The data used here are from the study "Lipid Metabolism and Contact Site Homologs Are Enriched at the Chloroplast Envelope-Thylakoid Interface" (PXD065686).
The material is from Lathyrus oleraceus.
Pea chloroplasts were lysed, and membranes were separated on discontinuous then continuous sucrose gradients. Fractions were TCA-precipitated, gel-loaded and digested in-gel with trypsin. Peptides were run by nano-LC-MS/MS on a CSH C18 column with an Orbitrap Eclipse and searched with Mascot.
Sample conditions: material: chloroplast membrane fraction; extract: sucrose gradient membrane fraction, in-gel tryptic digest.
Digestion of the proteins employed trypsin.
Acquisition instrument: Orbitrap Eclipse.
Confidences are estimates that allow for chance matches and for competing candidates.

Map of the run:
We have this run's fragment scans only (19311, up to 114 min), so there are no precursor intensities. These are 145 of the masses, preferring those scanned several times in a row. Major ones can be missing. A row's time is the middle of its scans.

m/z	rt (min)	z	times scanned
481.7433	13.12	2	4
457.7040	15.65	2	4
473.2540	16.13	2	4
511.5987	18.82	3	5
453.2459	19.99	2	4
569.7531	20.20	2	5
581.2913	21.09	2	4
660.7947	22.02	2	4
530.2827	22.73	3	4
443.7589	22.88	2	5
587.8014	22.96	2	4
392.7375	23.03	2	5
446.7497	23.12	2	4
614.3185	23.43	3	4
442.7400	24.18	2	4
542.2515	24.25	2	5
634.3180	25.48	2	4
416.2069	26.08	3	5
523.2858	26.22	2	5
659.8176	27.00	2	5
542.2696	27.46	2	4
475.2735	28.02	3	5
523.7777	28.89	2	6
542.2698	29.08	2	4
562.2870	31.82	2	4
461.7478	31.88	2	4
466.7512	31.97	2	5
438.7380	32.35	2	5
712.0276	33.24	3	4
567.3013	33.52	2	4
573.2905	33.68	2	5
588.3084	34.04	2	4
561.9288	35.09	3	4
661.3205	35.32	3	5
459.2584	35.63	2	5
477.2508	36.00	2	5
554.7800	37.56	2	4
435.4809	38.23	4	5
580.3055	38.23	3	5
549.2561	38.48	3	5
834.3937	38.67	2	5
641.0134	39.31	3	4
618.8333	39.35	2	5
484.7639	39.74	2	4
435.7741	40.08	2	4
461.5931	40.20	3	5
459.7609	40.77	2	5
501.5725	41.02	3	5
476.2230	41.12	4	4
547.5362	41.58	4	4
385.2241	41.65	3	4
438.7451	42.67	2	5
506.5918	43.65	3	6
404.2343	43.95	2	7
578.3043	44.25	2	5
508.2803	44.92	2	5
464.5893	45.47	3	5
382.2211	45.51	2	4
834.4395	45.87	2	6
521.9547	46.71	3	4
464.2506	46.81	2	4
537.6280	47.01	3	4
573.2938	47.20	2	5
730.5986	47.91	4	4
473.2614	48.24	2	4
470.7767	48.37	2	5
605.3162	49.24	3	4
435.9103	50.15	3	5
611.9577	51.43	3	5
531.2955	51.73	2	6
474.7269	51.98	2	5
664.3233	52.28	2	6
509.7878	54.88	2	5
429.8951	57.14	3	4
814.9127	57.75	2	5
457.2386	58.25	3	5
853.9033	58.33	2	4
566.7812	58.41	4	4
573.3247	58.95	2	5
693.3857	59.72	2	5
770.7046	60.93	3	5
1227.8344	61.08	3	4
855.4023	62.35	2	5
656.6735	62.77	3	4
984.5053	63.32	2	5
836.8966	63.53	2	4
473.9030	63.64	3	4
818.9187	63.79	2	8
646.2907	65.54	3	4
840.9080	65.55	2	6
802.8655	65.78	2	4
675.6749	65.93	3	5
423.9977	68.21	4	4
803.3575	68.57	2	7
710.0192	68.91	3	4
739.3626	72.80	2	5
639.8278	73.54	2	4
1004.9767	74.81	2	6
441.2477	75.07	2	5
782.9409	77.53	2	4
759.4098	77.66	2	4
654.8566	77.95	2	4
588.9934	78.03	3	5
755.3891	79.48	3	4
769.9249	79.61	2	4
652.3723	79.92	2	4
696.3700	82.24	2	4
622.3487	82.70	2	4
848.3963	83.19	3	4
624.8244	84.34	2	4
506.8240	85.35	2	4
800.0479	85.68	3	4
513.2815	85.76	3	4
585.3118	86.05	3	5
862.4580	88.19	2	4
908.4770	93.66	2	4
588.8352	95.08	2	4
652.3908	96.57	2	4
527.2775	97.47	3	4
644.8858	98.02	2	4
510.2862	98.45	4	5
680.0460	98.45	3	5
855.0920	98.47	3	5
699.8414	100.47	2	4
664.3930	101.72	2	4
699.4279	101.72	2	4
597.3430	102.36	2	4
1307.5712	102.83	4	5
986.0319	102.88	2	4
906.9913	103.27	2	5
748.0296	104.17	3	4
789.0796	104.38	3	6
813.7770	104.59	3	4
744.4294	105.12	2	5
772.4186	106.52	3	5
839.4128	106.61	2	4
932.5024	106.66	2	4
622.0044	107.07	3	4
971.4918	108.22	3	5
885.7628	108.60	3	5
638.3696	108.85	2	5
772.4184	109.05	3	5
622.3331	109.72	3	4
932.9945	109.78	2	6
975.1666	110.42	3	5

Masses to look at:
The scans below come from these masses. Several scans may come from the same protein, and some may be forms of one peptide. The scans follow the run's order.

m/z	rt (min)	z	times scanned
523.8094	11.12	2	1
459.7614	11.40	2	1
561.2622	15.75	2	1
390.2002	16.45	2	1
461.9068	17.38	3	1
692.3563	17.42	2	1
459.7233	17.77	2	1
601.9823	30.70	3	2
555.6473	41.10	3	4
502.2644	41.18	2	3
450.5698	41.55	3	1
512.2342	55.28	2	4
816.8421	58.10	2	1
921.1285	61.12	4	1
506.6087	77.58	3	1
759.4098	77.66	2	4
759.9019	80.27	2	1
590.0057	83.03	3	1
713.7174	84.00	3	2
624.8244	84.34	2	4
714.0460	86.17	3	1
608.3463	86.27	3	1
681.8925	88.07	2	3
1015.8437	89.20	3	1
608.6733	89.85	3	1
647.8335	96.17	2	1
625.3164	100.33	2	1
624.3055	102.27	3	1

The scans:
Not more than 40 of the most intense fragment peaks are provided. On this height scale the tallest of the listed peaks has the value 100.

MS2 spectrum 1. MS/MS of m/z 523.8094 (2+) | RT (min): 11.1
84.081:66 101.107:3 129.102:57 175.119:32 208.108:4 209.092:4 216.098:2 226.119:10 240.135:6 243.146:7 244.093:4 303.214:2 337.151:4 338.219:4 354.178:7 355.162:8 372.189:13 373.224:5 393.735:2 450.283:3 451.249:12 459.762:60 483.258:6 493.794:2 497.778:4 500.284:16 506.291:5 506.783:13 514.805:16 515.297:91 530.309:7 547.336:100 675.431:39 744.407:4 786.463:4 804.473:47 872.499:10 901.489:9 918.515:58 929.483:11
Interpretation: KNEKPFKR (99%)
Source protein: GYF domain-containing protein (KIW84_076767, A0A9D4VXE0)
Marked peaks: 84.081: imm. K-NH3, 101.107: a1, 175.119: y1, 216.098: int NE-CO, 226.119: b2-NH3, 243.146: b2, 244.093: int NE, 303.214: y2, 338.219: y5++, 354.178: b3-H2O, 355.162: b3-NH3, 372.189: b3, 373.224: int KPF, 393.735: y6-H2O++, 450.283: y3, 451.249: y7-NH3++, 459.762: y7++, 483.258: b4-NH3, 500.284: b4, 514.805: parent-H2O++, 515.297: parent-NH3++, 530.309: y4-NH3, 547.336: y4, 675.431: y5, 744.407: b6, 786.463: y6-H2O, 804.473: y6, 872.499: b7, 901.489: y7-NH3, 918.515: y7

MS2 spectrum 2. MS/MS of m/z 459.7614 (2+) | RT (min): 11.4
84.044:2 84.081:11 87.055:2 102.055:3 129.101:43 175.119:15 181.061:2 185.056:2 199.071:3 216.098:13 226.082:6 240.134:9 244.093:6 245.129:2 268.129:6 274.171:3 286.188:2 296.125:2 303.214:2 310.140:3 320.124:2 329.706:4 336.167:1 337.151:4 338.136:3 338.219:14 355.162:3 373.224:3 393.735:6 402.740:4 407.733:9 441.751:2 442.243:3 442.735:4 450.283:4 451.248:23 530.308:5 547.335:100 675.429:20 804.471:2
Relative to scan 1, this peptide measures about 128.10 Da lighter. Recurring here: scan 1's y1, y2, y3, y4, y5, y5++ and y6. Moved by the same mass: scan 1's b3 to 244.093 (b2 here).
Interpretation: NEKPFKR (99%)
Source protein: GYF domain-containing protein (KIW84_076767, A0A9D4VXE0)
Marked peaks: 84.044: imm. E-H2O, 84.081: imm. K-NH3, 87.055: a1, 102.055: imm. E, 175.119: y1, 216.098: a2, 226.082: b2-H2O, 244.093: b2, 245.129: int PF, 274.171: y4++, 286.188: y2-NH3, 303.214: y2, 329.706: y5-NH3++, 338.219: y5++, 355.162: b3-NH3, 373.224: int KPF, 393.735: y6-H2O++, 402.740: y6++, 450.283: y3, 451.248: parent-NH3++, 530.308: y4-NH3, 547.335: y4, 675.429: y5, 804.471: y6

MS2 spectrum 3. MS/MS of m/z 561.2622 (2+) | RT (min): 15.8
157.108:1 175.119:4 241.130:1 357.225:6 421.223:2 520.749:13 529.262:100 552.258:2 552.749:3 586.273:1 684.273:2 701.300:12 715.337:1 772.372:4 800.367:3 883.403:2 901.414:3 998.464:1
Interpretation: RWNEDVM(+15.99)R (99%)
Source protein: GYF domain-containing protein (KIW84_076767, A0A9D4VXE0)
Marked peaks: 157.108: y1-H2O, 175.119: y1, 357.225: y3-CH4SO, 421.223: y3, 529.262: parent-CH4SO++, 552.258: parent-H2O++, 552.749: parent-NH3++, 586.273: b4, 684.273: b5-NH3, 701.300: b5, 715.337: y6-CH4SO, 772.372: a6, 800.367: b6, 883.403: b7-CH4SO, 901.414: y7-CH4SO

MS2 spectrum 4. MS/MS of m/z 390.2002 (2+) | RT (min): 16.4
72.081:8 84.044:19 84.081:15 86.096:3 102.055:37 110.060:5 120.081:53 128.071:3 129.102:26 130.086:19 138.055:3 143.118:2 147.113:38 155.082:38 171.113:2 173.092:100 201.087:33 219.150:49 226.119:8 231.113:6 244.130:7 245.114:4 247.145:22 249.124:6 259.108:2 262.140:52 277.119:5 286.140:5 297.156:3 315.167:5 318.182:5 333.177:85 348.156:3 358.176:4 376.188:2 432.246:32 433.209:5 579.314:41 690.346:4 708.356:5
Interpretation: AEFVADK (99%)
Source protein: GYF domain-containing protein (KIW84_076767, A0A9D4VXE0)
Marked peaks: 72.081: imm. V, 84.044: imm. E-H2O, 84.081: imm. K-NH3, 102.055: imm. E, 120.081: imm. F, 129.102: y1-H2O, 130.086: y1-NH3, 143.118: int VA-CO, 147.113: y1, 171.113: int VA, 173.092: a2, 201.087: b2, 219.150: int FV-CO, 244.130: y2-H2O, 245.114: y2-NH3, 247.145: int FV, 249.124: int EF-CO, 259.108: int EF-H2O, 262.140: y2, 277.119: int EF, 286.140: int VAD, 315.167: y3-H2O, 318.182: int FVA, 333.177: y3, 348.156: b3, 358.176: int EFV-H2O, 376.188: int EFV, 432.246: y4, 433.209: int FVAD, 579.314: y5, 690.346: y6-H2O, 708.356: y6

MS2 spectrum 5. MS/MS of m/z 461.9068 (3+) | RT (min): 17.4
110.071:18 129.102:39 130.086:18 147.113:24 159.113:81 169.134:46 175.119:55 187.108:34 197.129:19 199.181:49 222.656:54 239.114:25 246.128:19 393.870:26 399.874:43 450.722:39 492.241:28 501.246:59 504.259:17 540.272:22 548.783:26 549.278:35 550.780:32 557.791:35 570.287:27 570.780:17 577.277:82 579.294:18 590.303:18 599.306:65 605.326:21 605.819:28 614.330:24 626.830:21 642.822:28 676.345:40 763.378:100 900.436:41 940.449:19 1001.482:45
Interpretation: VSPVTHSVGNC(+57.02)VK (99%)
Source protein: Chloroplast phosphoenolpyruvate/phosphate translocator (KIW84_053379, A4UTS3)
Marked peaks: 110.071: imm. H, 129.102: y1-H2O, 130.086: y1-NH3, 147.113: y1, 159.113: a2, 169.134: int PV-CO, 187.108: b2, 197.129: int PV, 239.114: int TH, 399.874: y11+++, 450.722: y8++, 492.241: y9-H2O++, 501.246: y9++, 550.780: y10++, 577.277: y5, 590.303: y11-H2O++, 599.306: y11++, 642.822: y12++, 676.345: y6, 763.378: y7, 900.436: y8, 1001.482: y9

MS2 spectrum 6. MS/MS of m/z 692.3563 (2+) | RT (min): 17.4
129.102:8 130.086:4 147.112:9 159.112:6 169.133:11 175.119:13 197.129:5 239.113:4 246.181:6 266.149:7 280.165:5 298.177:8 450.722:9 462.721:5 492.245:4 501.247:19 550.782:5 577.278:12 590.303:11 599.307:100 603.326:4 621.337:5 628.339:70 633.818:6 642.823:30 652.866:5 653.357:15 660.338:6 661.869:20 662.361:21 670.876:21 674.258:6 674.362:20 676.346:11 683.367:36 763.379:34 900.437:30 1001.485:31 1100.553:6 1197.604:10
The same neutral mass as scan 5, at another charge and at about the same time. The peaks in common include that scan's y7, y8, y8++, y9, y9++, y10++, y11++ and y12++.
Interpretation: VSPVTHSVGNC(+57.02)VK (99%)
Source protein: Chloroplast phosphoenolpyruvate/phosphate translocator (KIW84_053379, A4UTS3)
Marked peaks: 129.102: y1-H2O, 130.086: y1-NH3, 147.112: y1, 159.112: a2, 169.133: int PV-CO, 197.129: int PV, 239.113: int TH, 246.181: y2, 266.149: b3-H2O, 280.165: int PVT-H2O, 298.177: int PVT, 450.722: y8++, 492.245: y9-H2O++, 501.247: y9++, 550.782: y10++, 577.278: y5, 590.303: y11-H2O++, 599.307: y11++, 603.326: b6-H2O, 621.337: b6, 633.818: y12-H2O++, 642.823: y12++, 676.346: y6, 763.379: y7, 900.437: y8, 1001.485: y9, 1100.553: y10, 1197.604: y11

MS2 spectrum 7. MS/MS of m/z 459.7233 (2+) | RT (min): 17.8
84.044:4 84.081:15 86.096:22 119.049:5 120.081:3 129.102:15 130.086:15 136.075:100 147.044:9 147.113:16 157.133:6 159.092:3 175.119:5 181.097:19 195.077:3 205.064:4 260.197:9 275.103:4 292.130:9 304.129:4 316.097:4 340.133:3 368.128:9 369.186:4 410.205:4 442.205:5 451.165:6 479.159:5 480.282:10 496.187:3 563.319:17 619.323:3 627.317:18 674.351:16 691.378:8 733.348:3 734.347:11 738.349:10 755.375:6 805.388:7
Interpretation: YQM(+15.99)GYIK (99%)
Source protein: DNA-directed RNA polymerase subunit beta' (rpoC1, A0A0F6NFZ7)
Marked peaks: 84.044: imm. Q-NH3, 84.081: imm. K-NH3, 86.096: imm. L/I, 129.102: y1-H2O, 130.086: y1-NH3, 136.075: imm. Y, 147.113: y1, 205.064: int M(+15.99)G, 260.197: y2, 275.103: b2-NH3, 292.130: b2, 368.128: int M(+15.99)GY, 479.159: b4-NH3, 480.282: y4, 496.187: b4, 563.319: y5-CH4SO, 627.317: y5, 691.378: y6-CH4SO, 738.349: y6-NH3, 755.375: y6

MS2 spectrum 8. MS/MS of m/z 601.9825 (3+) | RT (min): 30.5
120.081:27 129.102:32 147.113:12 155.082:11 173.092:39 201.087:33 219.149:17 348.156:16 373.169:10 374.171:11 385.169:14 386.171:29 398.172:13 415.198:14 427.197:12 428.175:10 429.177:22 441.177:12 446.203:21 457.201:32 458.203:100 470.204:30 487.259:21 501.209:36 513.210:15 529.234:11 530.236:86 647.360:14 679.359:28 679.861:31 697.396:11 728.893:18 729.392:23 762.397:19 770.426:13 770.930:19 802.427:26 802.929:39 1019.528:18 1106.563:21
Compared with scan 4, this peptide measures about 1024.54 Da heavier. Shared peaks include that scan's b2, b3 and y1.
Interpretation: AEFVADKM(+15.99)HEIELKK (90%)
Source protein: GYF domain-containing protein (KIW84_076767, A0A9D4VXE0)
Marked peaks: 120.081: imm. F, 129.102: y1-H2O, 147.113: y1, 173.092: a2, 201.087: b2, 348.156: b3, 446.203: b8-NH3++, 647.360: y11-CH4SO++, 679.359: y11++, 679.861: y11++ iso1, 728.893: y12++, 729.392: y12++ iso1, 770.426: y13-CH4SO++, 770.930: y13-CH4SO++ iso1, 802.427: y13++, 802.929: y13++ iso1

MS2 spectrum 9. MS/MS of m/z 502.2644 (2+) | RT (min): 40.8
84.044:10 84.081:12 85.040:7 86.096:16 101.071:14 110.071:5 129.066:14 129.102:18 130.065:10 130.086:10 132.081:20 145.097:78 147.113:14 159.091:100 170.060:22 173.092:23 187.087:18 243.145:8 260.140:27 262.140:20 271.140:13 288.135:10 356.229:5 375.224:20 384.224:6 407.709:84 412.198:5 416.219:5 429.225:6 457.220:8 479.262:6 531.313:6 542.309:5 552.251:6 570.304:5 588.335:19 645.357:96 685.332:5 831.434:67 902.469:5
Interpretation: TAWGGGVIDK (99%)
Source protein: GYF domain-containing protein (KIW84_076767, A0A9D4VXE0)
Marked peaks: 84.081: imm. K-NH3, 86.096: imm. L/I, 129.102: y1-H2O, 130.086: y1-NH3, 145.097: a2, 147.113: y1, 159.091: imm. W, 173.092: b2, 262.140: y2, 271.140: int GGGV, 375.224: y3, 407.709: y8-NH3++, 416.219: y8++, 531.313: y5, 588.335: y6, 645.357: y7, 831.434: y8, 902.469: y9

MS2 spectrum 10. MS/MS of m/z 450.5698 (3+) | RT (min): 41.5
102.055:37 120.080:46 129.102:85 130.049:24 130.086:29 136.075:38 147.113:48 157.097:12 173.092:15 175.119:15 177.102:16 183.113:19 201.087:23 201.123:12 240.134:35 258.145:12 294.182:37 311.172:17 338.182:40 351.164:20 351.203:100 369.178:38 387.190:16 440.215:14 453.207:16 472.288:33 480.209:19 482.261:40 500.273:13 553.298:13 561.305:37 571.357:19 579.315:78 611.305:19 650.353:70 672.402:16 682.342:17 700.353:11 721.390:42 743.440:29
Interpretation: EKELEAAEVGFK (99%)
Source protein: Protein ACTIVITY OF BC1 COMPLEX KINASE 8 (KIW84_071400, A0A9D4VIQ1)
Marked peaks: 102.055: a1, 120.080: imm. F, 129.102: y1-H2O, 130.086: y1-NH3, 147.113: y1, 157.097: int VG, 173.092: int EA-CO, 201.087: int EA, 240.134: b2-H2O, 258.145: b2, 294.182: y2, 351.203: y3, 369.178: b3-H2O, 387.190: b3, 482.261: y9++, 500.273: b4, 561.305: y5-H2O, 579.315: y5, 611.305: b5-H2O, 650.353: y6, 682.342: b6-H2O, 700.353: b6, 721.390: y7

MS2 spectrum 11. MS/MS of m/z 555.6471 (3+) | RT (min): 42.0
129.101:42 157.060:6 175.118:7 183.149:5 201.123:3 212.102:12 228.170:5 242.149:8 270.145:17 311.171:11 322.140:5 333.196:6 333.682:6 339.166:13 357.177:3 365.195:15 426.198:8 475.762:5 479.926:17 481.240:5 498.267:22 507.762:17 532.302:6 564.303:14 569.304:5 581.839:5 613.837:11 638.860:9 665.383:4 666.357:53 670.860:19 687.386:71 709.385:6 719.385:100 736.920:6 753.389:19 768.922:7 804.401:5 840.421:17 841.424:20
Interpretation: KVPNVIGLDGRPM(+15.99)PR (99%)
Source protein: GYF domain-containing protein (KIW84_076767, A0A9D4VXE0)
Marked peaks: 175.118: y1, 228.170: b2, 311.171: int VPN, 333.196: y6-CH4SO++, 365.195: y6++, 475.762: y9-CH4SO++, 479.926: y13+++, 507.762: y9++, 532.302: y10-CH4SO++, 564.303: y10++, 581.839: y11-CH4SO++, 613.837: y11++, 638.860: y12-CH4SO++, 665.383: y6-CH4SO, 670.860: y12++, 687.386: y13-CH4SO++, 719.385: y13++, 736.920: y14-CH4SO++, 768.922: y14++

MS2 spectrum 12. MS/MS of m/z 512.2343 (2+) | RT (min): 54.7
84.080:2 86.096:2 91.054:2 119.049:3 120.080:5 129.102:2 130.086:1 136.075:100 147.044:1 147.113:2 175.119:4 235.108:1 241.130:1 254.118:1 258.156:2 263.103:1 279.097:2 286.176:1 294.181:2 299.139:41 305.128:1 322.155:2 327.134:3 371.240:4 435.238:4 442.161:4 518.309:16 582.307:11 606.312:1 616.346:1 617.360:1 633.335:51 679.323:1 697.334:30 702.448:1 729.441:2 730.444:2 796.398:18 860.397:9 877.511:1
Interpretation: YYDFIM(+15.99)R (99%)
Source protein: GYF domain-containing protein (KIW84_076767, A0A9D4VXE0)
Marked peaks: 86.096: imm. L/I, 120.080: imm. F, 136.075: imm. Y, 175.119: y1, 235.108: int DF-CO, 258.156: y2-CH4SO, 263.103: int DF, 279.097: int YD, 299.139: a2, 305.128: y2-NH3, 322.155: y2, 327.134: b2, 371.240: y3-CH4SO, 435.238: y3, 442.161: b3, 518.309: y4-CH4SO, 582.307: y4, 633.335: y5-CH4SO, 679.323: y5-H2O, 697.334: y5, 796.398: y6-CH4SO, 860.397: y6

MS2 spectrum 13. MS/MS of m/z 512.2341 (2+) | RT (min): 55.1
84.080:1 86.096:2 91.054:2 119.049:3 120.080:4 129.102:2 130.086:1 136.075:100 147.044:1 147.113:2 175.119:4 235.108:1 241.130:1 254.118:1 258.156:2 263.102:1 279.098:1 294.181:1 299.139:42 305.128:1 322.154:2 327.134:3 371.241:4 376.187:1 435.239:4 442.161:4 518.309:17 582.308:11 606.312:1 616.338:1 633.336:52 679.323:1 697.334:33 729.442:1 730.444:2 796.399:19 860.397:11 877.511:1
Same precursor as scan 12 and at about the same time. The peaks in common include that scan's b2, b3, y1, y2, y3, y4, y5 and y6.
Interpretation: YYDFIM(+15.99)R (99%)
Source protein: GYF domain-containing protein (KIW84_076767, A0A9D4VXE0)
Marked peaks: 86.096: imm. L/I, 120.080: imm. F, 136.075: imm. Y, 175.119: y1, 235.108: int DF-CO, 258.156: y2-CH4SO, 263.102: int DF, 279.098: int YD, 299.139: a2, 305.128: y2-NH3, 322.154: y2, 327.134: b2, 371.241: y3-CH4SO, 376.187: int DFI, 435.239: y3, 442.161: b3, 518.309: y4-CH4SO, 582.308: y4, 633.336: y5-CH4SO, 679.323: y5-H2O, 697.334: y5, 796.399: y6-CH4SO, 860.397: y6

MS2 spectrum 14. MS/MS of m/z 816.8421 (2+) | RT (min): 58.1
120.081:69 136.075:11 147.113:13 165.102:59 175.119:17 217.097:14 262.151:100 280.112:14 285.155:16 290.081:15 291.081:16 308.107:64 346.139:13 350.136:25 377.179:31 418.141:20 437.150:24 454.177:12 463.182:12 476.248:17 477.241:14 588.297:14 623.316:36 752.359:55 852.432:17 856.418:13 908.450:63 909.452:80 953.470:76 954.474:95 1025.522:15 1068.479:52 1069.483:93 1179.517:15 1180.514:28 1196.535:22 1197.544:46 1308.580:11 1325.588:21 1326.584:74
Interpretation: FC(+57.02)EQC(+57.02)GVEFVDSR (99%)
Source protein: DNA-directed RNA polymerase subunit beta' (rpoC1, A0A0F6NFZ7)
Marked peaks: 120.081: imm. F, 175.119: y1, 262.151: y2, 280.112: a2, 290.081: int C(+57.02)E, 308.107: b2, 377.179: y3, 418.141: int C(+57.02)EQ, 437.150: b3, 476.248: y4, 623.316: y5, 752.359: y6, 908.450: y8, 1068.479: y9, 1179.517: y10-NH3, 1196.535: y10, 1325.588: y11

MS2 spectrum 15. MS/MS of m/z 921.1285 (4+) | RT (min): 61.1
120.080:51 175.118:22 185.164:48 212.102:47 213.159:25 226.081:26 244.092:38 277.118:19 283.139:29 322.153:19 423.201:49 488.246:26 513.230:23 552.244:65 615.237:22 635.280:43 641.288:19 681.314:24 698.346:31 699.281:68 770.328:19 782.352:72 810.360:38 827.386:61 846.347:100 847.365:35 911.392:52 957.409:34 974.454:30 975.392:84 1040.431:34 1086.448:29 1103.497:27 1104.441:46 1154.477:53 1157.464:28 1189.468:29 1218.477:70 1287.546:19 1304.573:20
Interpretation: VLNENQEFESNPNATEQEM(+15.99)NENEEFMETM(+31.99)R (20%) or VLNENQEFESNPNATEQEM(+15.99)NENEEFM(+31.99)ETMR (20%) or other (60%)
Source protein: GYF domain-containing protein (KIW84_076767, A0A9D4VXE0), if the peptide is right
Marked peaks under the best match: 120.080: imm. F, 175.118: y1, 185.164: a2, 212.102: int NP, 213.159: b2, 226.081: int NE-H2O, 244.092: int NE, 277.118: int EF, 283.139: int PNA, 513.230: int PNATE, 641.288: int PNATEQ, 681.314: b6-NH3, 698.346: b6, 699.281: y5, 810.360: b7-NH3, 827.386: b7, 846.347: y6, 974.454: b8, 975.392: y7, 1103.497: b9, 1104.441: y8, 1157.464: y19-CH4SO++, 1189.468: y19++, 1218.477: y9, 1287.546: b11-NH3, 1304.573: b11

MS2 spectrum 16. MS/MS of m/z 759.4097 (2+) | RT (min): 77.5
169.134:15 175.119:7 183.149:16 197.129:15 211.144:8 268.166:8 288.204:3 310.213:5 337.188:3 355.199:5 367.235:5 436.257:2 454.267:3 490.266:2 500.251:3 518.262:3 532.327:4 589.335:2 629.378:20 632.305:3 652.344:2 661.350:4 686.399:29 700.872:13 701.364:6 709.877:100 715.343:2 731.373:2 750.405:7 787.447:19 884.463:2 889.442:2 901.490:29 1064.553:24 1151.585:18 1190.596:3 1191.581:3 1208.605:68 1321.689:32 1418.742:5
Interpretation: VPLGSYNTGPPFLR (99%)
Source protein: GYF domain-containing protein (KIW84_076767, A0A9D4VXE0)
Marked peaks: 169.134: a2, 175.119: y1, 183.149: int PL-CO, 197.129: b2, 211.144: int PL, 268.166: int PLG, 288.204: y2, 310.213: b3, 355.199: int PLGS, 367.235: b4, 436.257: b5-H2O, 454.267: b5, 518.262: int PLGSY, 532.327: y4, 629.378: y5, 632.305: int PLGSYN, 652.344: y12-H2O++, 661.350: y12++, 686.399: y6, 700.872: y13-H2O++, 701.364: y13-NH3++, 709.877: y13++, 731.373: b7, 750.405: parent-H2O++, 787.447: y7, 884.463: y8-NH3, 889.442: b9, 901.490: y8, 1064.553: y9, 1151.585: y10, 1190.596: y11-H2O, 1191.581: y11-NH3, 1208.605: y11, 1321.689: y12, 1418.742: y13

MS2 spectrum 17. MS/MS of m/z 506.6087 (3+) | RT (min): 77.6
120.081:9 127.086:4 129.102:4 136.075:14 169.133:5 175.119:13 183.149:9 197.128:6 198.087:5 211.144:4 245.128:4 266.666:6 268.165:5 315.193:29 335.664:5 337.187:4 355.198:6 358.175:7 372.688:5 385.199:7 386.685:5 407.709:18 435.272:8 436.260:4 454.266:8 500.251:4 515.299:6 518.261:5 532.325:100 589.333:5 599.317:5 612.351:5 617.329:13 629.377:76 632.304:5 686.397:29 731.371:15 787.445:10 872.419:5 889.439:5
The same neutral mass as scan 16, in a different charge state and at about the same time. The peaks in common include that scan's b5, b7, b9, y1, y4, y5, y6 and y7.
Interpretation: VPLGSYNTGPPFLR (98%)
Source protein: GYF domain-containing protein (KIW84_076767, A0A9D4VXE0)
Marked peaks: 120.081: imm. F, 136.075: imm. Y, 169.133: a2, 175.119: y1, 183.149: int PL-CO, 197.128: b2, 211.144: int PL, 245.128: int PF, 266.666: y4++, 268.165: int PLG, 315.193: y5++, 355.198: int PLGS, 435.272: y3, 436.260: b5-H2O, 454.266: b5, 515.299: y4-NH3, 518.261: int PLGSY, 532.325: y4, 589.333: a6, 599.317: b6-H2O, 612.351: y5-NH3, 617.329: b6, 629.377: y5, 632.304: int PLGSYN, 686.397: y6, 731.371: b7, 787.445: y7, 872.419: b9-NH3, 889.439: b9

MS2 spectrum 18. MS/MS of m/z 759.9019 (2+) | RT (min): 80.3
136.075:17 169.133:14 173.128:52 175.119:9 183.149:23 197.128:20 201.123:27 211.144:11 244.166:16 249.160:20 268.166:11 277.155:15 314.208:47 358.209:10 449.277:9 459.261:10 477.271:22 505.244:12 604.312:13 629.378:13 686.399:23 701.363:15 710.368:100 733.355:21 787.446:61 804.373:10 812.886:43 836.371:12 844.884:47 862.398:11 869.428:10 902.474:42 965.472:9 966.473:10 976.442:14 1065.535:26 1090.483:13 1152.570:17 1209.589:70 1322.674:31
Compared with scan 16, this peptide measures about 0.98 Da heavier. Shared peaks include that scan's b2, y1, y5, y6 and y7. Shifted by that mass: that scan's y8 to 902.474, y9 to 1065.535, y10 to 1152.570, y11 to 1209.589, y12 to 1322.674.
Interpretation: VPLGSYN(+0.98)TGPPFLR (99%)
Source protein: GYF domain-containing protein (KIW84_076767, A0A9D4VXE0)
Marked peaks: 136.075: imm. Y, 169.133: a2, 175.119: y1, 183.149: int PL-CO, 197.128: b2, 211.144: int PL, 268.166: int PLG, 629.378: y5, 686.399: y6, 701.363: y13-H2O++, 710.368: y13++, 787.446: y7, 902.474: y8, 1065.535: y9, 1152.570: y10, 1209.589: y11, 1322.674: y12

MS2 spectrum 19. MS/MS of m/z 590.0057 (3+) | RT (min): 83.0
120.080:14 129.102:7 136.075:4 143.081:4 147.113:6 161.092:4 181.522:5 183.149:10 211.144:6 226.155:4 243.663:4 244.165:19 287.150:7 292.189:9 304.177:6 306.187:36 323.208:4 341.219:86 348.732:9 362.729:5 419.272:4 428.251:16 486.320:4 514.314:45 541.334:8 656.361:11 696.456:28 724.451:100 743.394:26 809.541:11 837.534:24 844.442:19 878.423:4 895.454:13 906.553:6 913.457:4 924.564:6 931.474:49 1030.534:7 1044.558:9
Interpretation: FRPLPLLSTSDLSPPK (99%)
Source protein: Chloroplast phosphoenolpyruvate/phosphate translocator (KIW84_053379, A4UTS3)
Marked peaks: 120.080: imm. F, 129.102: y1-H2O, 147.113: y1, 183.149: int PL-CO, 211.144: int PL, 226.155: y2-H2O, 244.165: y2, 287.150: b2-NH3, 304.177: b2, 306.187: b5++, 323.208: y3-H2O, 341.219: y3, 362.729: b6++, 419.272: b7++, 428.251: y4, 486.320: a4, 514.314: b4, 541.334: y5, 656.361: y6, 696.456: a6, 724.451: b6, 743.394: y7, 809.541: a7, 837.534: b7, 844.442: y8, 906.553: b8-H2O, 913.457: y9-H2O, 924.564: b8, 931.474: y9, 1044.558: y10

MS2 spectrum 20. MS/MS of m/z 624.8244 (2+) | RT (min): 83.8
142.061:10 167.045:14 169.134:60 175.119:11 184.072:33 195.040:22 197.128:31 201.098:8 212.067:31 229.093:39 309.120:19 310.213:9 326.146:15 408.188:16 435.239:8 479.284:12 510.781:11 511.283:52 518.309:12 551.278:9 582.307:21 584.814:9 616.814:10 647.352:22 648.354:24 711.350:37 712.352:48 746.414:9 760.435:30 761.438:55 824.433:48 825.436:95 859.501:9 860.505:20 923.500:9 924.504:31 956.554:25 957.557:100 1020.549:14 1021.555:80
Interpretation: NNPVIEFLM(+15.99)R (99%)
Source protein: GYF domain-containing protein (KIW84_076767, A0A9D4VXE0)
Marked peaks: 175.119: y1, 201.098: a2, 212.067: b2-NH3, 229.093: b2, 309.120: b3-NH3, 310.213: int PVI, 326.146: b3, 408.188: b4-NH3, 435.239: y3, 510.781: y8++, 518.309: y4-CH4SO, 582.307: y4, 647.352: y5-CH4SO, 711.350: y5, 760.435: y6-CH4SO, 824.433: y6, 859.501: y7-CH4SO, 923.500: y7, 956.554: y8-CH4SO, 1020.549: y8

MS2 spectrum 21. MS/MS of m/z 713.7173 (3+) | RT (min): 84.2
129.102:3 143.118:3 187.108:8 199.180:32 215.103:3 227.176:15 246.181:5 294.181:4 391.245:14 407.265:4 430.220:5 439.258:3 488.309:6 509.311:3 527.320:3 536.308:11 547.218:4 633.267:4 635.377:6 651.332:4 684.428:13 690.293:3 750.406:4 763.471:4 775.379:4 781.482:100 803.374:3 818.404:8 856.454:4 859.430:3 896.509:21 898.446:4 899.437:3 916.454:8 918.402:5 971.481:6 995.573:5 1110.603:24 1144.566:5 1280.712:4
Interpretation: IIAGTAANM(+15.99)GIDVDPPVLEVK (99%)
Source protein: Large ribosomal subunit protein uL11c (KIW84_053169, A0A9D5AIF5)
Marked peaks: 129.102: y1-H2O, 187.108: int DV-CO, 199.180: a2, 215.103: int DV, 227.176: b2, 246.181: y2, 294.181: int PPV, 391.245: y7++, 407.265: int PPVL, 439.258: int PVLE, 488.309: y4, 509.311: b6-H2O, 527.320: b6, 536.308: int PPVLE, 635.377: int PPVLEV, 684.428: y6, 763.471: y7-H2O, 781.482: y7, 859.430: b9, 896.509: y8, 898.446: b10-H2O, 899.437: b10-NH3, 916.454: b10, 995.573: y9, 1110.603: y10, 1144.566: b12, 1280.712: y12

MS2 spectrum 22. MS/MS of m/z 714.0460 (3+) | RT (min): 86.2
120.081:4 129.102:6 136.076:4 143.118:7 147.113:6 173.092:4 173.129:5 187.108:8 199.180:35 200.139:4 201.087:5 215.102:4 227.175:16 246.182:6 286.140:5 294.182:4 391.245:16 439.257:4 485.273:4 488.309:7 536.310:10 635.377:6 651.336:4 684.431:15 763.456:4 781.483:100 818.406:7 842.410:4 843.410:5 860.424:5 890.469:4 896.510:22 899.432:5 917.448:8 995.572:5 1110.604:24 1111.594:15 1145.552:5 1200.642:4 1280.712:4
Against scan 21, the neutral mass is about 0.99 Da heavier. The peaks in common include that scan's y4, y6, y7, y7++, y8, y9, y10 and y12. Moved by the same mass: that scan's b9 to 860.424, b10 to 917.448, b12 to 1145.552.
Interpretation: IIAGTAAN(+0.98)M(+15.99)GIDVDPPVLEVK (75%) or other (25%)
Source protein: Large ribosomal subunit protein uL11c (KIW84_053169, A0A9D5AIF5), if the peptide is right
Marked peaks: 129.102: y1-H2O, 147.113: y1, 173.092: int TA, 187.108: int DV-CO, 199.180: a2, 215.102: int DV, 227.175: b2, 246.182: y2, 286.140: int GID, 294.182: int PPV, 391.245: y7++, 439.257: int PVLE, 488.309: y4, 536.310: int PPVLE, 635.377: int PPVLEV, 684.431: y6, 781.483: y7, 842.410: b9-H2O, 860.424: b9, 896.510: y8, 899.432: b10-H2O, 917.448: b10, 995.572: y9, 1110.604: y10, 1145.552: b12, 1280.712: y12

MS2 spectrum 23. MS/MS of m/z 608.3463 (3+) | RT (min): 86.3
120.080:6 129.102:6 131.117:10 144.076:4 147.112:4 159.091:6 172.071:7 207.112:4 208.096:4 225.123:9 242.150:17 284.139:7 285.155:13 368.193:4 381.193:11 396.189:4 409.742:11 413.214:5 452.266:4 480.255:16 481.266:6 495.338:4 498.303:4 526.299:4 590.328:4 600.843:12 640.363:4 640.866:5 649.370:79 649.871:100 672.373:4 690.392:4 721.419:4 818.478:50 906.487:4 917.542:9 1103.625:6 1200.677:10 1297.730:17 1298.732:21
Interpretation: LQNGIPPWVPLKGFEK (99%)
Source protein: GYF domain-containing protein (KIW84_076767, A0A9D4VXE0)
Marked peaks: 120.080: imm. F, 129.102: y1-H2O, 144.076: int NG-CO, 147.112: y1, 159.091: imm. W, 172.071: int NG, 225.123: b2-NH3, 242.150: b2, 284.139: int PW, 285.155: int NGI, 381.193: int PPW, 396.189: b4-NH3, 409.742: y7++, 413.214: b4, 498.303: a5, 526.299: b5, 590.328: y5-H2O, 600.843: y10++, 640.363: y11-H2O++, 640.866: y11-H2O++ iso1, 649.370: y11++, 649.871: y11++ iso1, 672.373: int PLKGFE, 721.419: y6, 818.478: y7, 906.487: b8, 917.542: y8, 1103.625: y9, 1200.677: y10, 1297.730: y11, 1298.732: y11 iso1

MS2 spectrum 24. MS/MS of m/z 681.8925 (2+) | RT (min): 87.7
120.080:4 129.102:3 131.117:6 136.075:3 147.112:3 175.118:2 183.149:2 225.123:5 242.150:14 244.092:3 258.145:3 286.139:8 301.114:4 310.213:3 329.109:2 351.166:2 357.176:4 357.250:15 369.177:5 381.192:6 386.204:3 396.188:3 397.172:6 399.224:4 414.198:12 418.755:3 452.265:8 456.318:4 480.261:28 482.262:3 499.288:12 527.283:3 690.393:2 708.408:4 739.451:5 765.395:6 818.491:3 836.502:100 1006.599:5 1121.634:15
Interpretation: LQN(+0.98)GIPPWVPLK (99%)
Source protein: GYF domain-containing protein (KIW84_076767, A0A9D4VXE0)
Marked peaks: 129.102: y1-H2O, 147.112: y1, 225.123: b2-NH3, 242.150: b2, 244.092: int QN(+0.98), 286.139: int N(+0.98)GI, 301.114: int QN(+0.98)G, 310.213: int VPL, 357.176: b3, 357.250: y3, 381.192: int PPW, 386.204: a4, 396.188: b4-H2O, 397.172: b4-NH3, 414.198: b4, 418.755: y7++, 456.318: y4, 480.261: int PPWV, 499.288: a5, 527.283: b5, 690.393: int PPWVPL, 739.451: y6, 836.502: y7, 1006.599: y9, 1121.634: y10

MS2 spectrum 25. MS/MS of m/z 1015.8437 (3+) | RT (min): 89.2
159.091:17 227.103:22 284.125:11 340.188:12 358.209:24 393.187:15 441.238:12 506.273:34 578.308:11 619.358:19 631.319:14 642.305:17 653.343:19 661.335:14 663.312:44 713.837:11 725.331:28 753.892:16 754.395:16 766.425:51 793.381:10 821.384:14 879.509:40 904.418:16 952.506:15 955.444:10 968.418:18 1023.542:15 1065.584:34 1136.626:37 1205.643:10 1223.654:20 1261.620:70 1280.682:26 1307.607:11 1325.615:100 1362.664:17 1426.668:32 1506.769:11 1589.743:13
Interpretation: IPSHALFLWASGPELTPTLEQDHM(+15.99)PNK (99%)
Source protein: GYF domain-containing protein (KIW84_076767, A0A9D4VXE0)
Marked peaks: 159.091: imm. W, 227.103: int PE, 284.125: int GPE, 340.188: int PEL, 358.209: y3, 393.187: int PSHA, 441.238: int PELT, 506.273: b5, 578.308: y5-CH4SO, 619.358: b6, 642.305: y5, 653.343: int PSHALF, 663.312: y11++, 713.837: y12++, 753.892: b14++, 754.395: b14++ iso1, 766.425: b7, 879.509: b8, 1065.584: b9, 1136.626: b10, 1205.643: b11-H2O, 1223.654: b11, 1261.620: y22-H2O++, 1280.682: b12, 1307.607: y11-H2O, 1325.615: y11, 1362.664: y12-CH4SO, 1426.668: y12, 1506.769: b14

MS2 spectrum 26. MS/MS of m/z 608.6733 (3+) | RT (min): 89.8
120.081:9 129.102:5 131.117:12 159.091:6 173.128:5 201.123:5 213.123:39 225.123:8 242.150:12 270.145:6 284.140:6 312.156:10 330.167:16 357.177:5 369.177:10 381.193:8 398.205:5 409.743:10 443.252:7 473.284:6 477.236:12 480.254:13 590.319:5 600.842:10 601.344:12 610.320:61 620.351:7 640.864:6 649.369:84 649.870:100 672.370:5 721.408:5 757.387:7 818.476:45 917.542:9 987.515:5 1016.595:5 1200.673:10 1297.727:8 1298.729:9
Against scan 23, the neutral mass is about 0.98 Da heavier. The peaks in common include that scan's b2, y7, y7++, y8, y10, y10++, y11 and y11++.
Interpretation: LQN(+0.98)GIPPWVPLKGFEK (90%)
Source protein: GYF domain-containing protein (KIW84_076767, A0A9D4VXE0)
Marked peaks: 120.081: imm. F, 129.102: y1-H2O, 159.091: imm. W, 225.123: b2-NH3, 242.150: b2, 357.177: b3, 381.193: int PPW, 409.743: y7++, 600.842: y10++, 601.344: y10++ iso1, 649.369: y11++, 649.870: y11++ iso1, 672.370: int PLKGFE, 818.476: y7, 917.542: y8, 1200.673: y10, 1297.727: y11, 1298.729: y11 iso1

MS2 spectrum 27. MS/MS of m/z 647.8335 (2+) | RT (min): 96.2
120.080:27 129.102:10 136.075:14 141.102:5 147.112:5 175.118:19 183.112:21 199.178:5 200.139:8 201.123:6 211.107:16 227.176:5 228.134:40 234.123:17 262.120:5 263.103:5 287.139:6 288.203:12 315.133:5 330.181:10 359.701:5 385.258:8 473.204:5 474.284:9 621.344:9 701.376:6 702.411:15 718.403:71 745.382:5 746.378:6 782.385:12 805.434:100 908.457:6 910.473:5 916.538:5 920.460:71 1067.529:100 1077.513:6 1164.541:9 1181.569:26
Interpretation: INFDSPFWLR (99%)
Source protein: DNA-directed RNA polymerase subunit beta' (rpoC1, A0A0F6NFZ7)
Marked peaks: 120.080: imm. F, 175.118: y1, 200.139: a2, 211.107: b2-NH3, 228.134: b2, 234.123: int NF-CO, 262.120: int NF, 263.103: int FD, 288.203: y2, 359.701: y5++, 473.204: b4-NH3, 474.284: y3, 621.344: y4, 701.376: y5-NH3, 718.403: y5, 805.434: y6, 920.460: y7, 1067.529: y8, 1164.541: y9-NH3, 1181.569: y9

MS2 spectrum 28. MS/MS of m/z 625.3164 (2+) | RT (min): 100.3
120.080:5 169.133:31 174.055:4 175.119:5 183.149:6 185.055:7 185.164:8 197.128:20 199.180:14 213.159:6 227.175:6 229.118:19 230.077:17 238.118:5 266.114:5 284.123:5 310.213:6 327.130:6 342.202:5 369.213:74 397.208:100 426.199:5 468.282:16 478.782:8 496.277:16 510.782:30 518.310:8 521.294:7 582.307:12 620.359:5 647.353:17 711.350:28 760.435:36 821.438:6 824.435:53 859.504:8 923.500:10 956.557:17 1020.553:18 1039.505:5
Relative to scan 20, this peptide measures about 0.98 Da heavier. The peaks in common include that scan's y1, y4, y5, y6, y7, y8 and y8++. Moved by the same mass: scan 20's b2 to 230.077, b3 to 327.130.
Interpretation: NN(+0.98)PVIEFLM(+15.99)R (60%) or N(+0.98)NPVIEFLM(+15.99)R (40%)
Source protein: GYF domain-containing protein (KIW84_076767, A0A9D4VXE0)
Marked peaks under the best match: 120.080: imm. F, 175.119: y1, 230.077: b2, 310.213: int PVI, 327.130: b3, 342.202: int VIE, 426.199: b4, 478.782: y8-CH4SO++, 510.782: y8++, 518.310: y4-CH4SO, 582.307: y4, 647.353: y5-CH4SO, 711.350: y5, 760.435: y6-CH4SO, 824.435: y6, 859.504: y7-CH4SO, 923.500: y7, 956.557: y8-CH4SO, 1020.553: y8

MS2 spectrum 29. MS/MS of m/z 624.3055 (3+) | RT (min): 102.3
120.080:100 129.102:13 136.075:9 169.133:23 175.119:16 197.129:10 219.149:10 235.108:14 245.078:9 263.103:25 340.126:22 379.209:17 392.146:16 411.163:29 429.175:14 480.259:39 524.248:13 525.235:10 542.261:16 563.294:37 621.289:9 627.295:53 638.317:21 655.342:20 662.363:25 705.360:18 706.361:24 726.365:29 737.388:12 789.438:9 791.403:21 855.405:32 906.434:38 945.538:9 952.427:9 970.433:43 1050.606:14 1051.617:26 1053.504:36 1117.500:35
Interpretation: ENNALLVFDEVM(+15.99)TGFR (99%)
Source protein: glutamate-1-semialdehyde 2,1-aminomutase (KIW84_050033, A0A9D4WIQ7)
Marked peaks: 120.080: imm. F, 175.119: y1, 235.108: int FD-CO, 245.078: int DE, 263.103: int FD, 340.126: b3-H2O, 379.209: y3, 392.146: int FDE, 411.163: b4-H2O, 429.175: b4, 480.259: y4, 524.248: b5-H2O, 525.235: b5-NH3, 542.261: b5, 563.294: y5-CH4SO, 627.295: y5, 638.317: b6-NH3, 655.342: b6, 662.363: y6-CH4SO, 726.365: y6, 737.388: b7-NH3, 791.403: y7-CH4SO, 855.405: y7, 906.434: y8-CH4SO, 952.427: y8-H2O, 970.433: y8, 1053.504: y9-CH4SO, 1117.500: y9

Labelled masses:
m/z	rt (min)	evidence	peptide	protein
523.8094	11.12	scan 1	KNEKPFKR	GYF domain-containing protein (A0A9D4VXE0)
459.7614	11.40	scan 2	NEKPFKR	GYF domain-containing protein (A0A9D4VXE0)
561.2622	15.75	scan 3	RWNEDVM(+15.99)R	GYF domain-containing protein (A0A9D4VXE0)
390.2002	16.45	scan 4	AEFVADK	GYF domain-containing protein (A0A9D4VXE0)
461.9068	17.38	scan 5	VSPVTHSVGNC(+57.02)VK	Chloroplast phosphoenolpyruvate/phosphate translocator (A4UTS3)
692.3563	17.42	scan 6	VSPVTHSVGNC(+57.02)VK	Chloroplast phosphoenolpyruvate/phosphate translocator (A4UTS3)
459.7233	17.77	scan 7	YQM(+15.99)GYIK	rpoC1
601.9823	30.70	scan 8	AEFVADKM(+15.99)HEIELKK	GYF domain-containing protein (A0A9D4VXE0)
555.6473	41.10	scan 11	KVPNVIGLDGRPM(+15.99)PR	GYF domain-containing protein (A0A9D4VXE0)
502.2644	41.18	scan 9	TAWGGGVIDK	GYF domain-containing protein (A0A9D4VXE0)
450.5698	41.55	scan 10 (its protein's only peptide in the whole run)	EKELEAAEVGFK	Protein ACTIVITY OF BC1 COMPLEX KINASE 8 (A0A9D4VIQ1) (rests on one peptide)
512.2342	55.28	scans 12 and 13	YYDFIM(+15.99)R	GYF domain-containing protein (A0A9D4VXE0)
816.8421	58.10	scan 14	FC(+57.02)EQC(+57.02)GVEFVDSR	rpoC1
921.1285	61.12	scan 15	VLNENQEFESNPNATEQEM(+15.99)NENEEFMETM(+31.99)R (only a guess)	GYF domain-containing protein (A0A9D4VXE0), if the peptide is right
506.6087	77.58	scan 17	VPLGSYNTGPPFLR	GYF domain-containing protein (A0A9D4VXE0)
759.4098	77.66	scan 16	VPLGSYNTGPPFLR	GYF domain-containing protein (A0A9D4VXE0)
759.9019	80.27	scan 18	VPLGSYN(+0.98)TGPPFLR	GYF domain-containing protein (A0A9D4VXE0)
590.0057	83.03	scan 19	FRPLPLLSTSDLSPPK	Chloroplast phosphoenolpyruvate/phosphate translocator (A4UTS3)
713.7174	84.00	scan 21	IIAGTAANM(+15.99)GIDVDPPVLEVK	Large ribosomal subunit protein uL11c (A0A9D5AIF5)
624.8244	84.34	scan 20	NNPVIEFLM(+15.99)R	GYF domain-containing protein (A0A9D4VXE0)
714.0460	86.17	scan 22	IIAGTAAN(+0.98)M(+15.99)GIDVDPPVLEVK (uncertain)	Large ribosomal subunit protein uL11c (A0A9D5AIF5), if the peptide is right
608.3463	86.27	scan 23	LQNGIPPWVPLKGFEK	GYF domain-containing protein (A0A9D4VXE0)
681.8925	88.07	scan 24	LQN(+0.98)GIPPWVPLK	GYF domain-containing protein (A0A9D4VXE0)
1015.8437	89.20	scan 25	IPSHALFLWASGPELTPTLEQDHM(+15.99)PNK	GYF domain-containing protein (A0A9D4VXE0)
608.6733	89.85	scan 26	LQN(+0.98)GIPPWVPLKGFEK	GYF domain-containing protein (A0A9D4VXE0)
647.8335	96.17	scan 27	INFDSPFWLR	rpoC1
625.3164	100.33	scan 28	NN(+0.98)PVIEFLM(+15.99)R (site uncertain)	GYF domain-containing protein (A0A9D4VXE0)
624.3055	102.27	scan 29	ENNALLVFDEVM(+15.99)TGFR	glutamate-1-semialdehyde 2,1-aminomutase (A0A9D4WIQ7)

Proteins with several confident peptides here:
- Scans 1, 2, 3, 4, 8, 9, 11, 12, 13, 16, 17, 18, 20, 23, 24, 25, 26 and 28: 13 peptides of GYF domain-containing protein (KIW84_076767, A0A9D4VXE0). These scans cover residues 158-189, 197-211, 263-269, 293-302, 345-360, 393-419 and 460-481 of its 544 residues. Scan 15 may belong here too.
- Scans 5, 6 and 19: 2 peptides of Chloroplast phosphoenolpyruvate/phosphate translocator (KIW84_053379, A4UTS3). These scans cover residues 72-87 and 349-361 of its 408 residues.
- Scans 7, 14 and 27: 3 peptides of DNA-directed RNA polymerase subunit beta' (rpoC1, A0A0F6NFZ7). These scans cover residues 86-98, 102-108 and 604-613 of its 688 residues.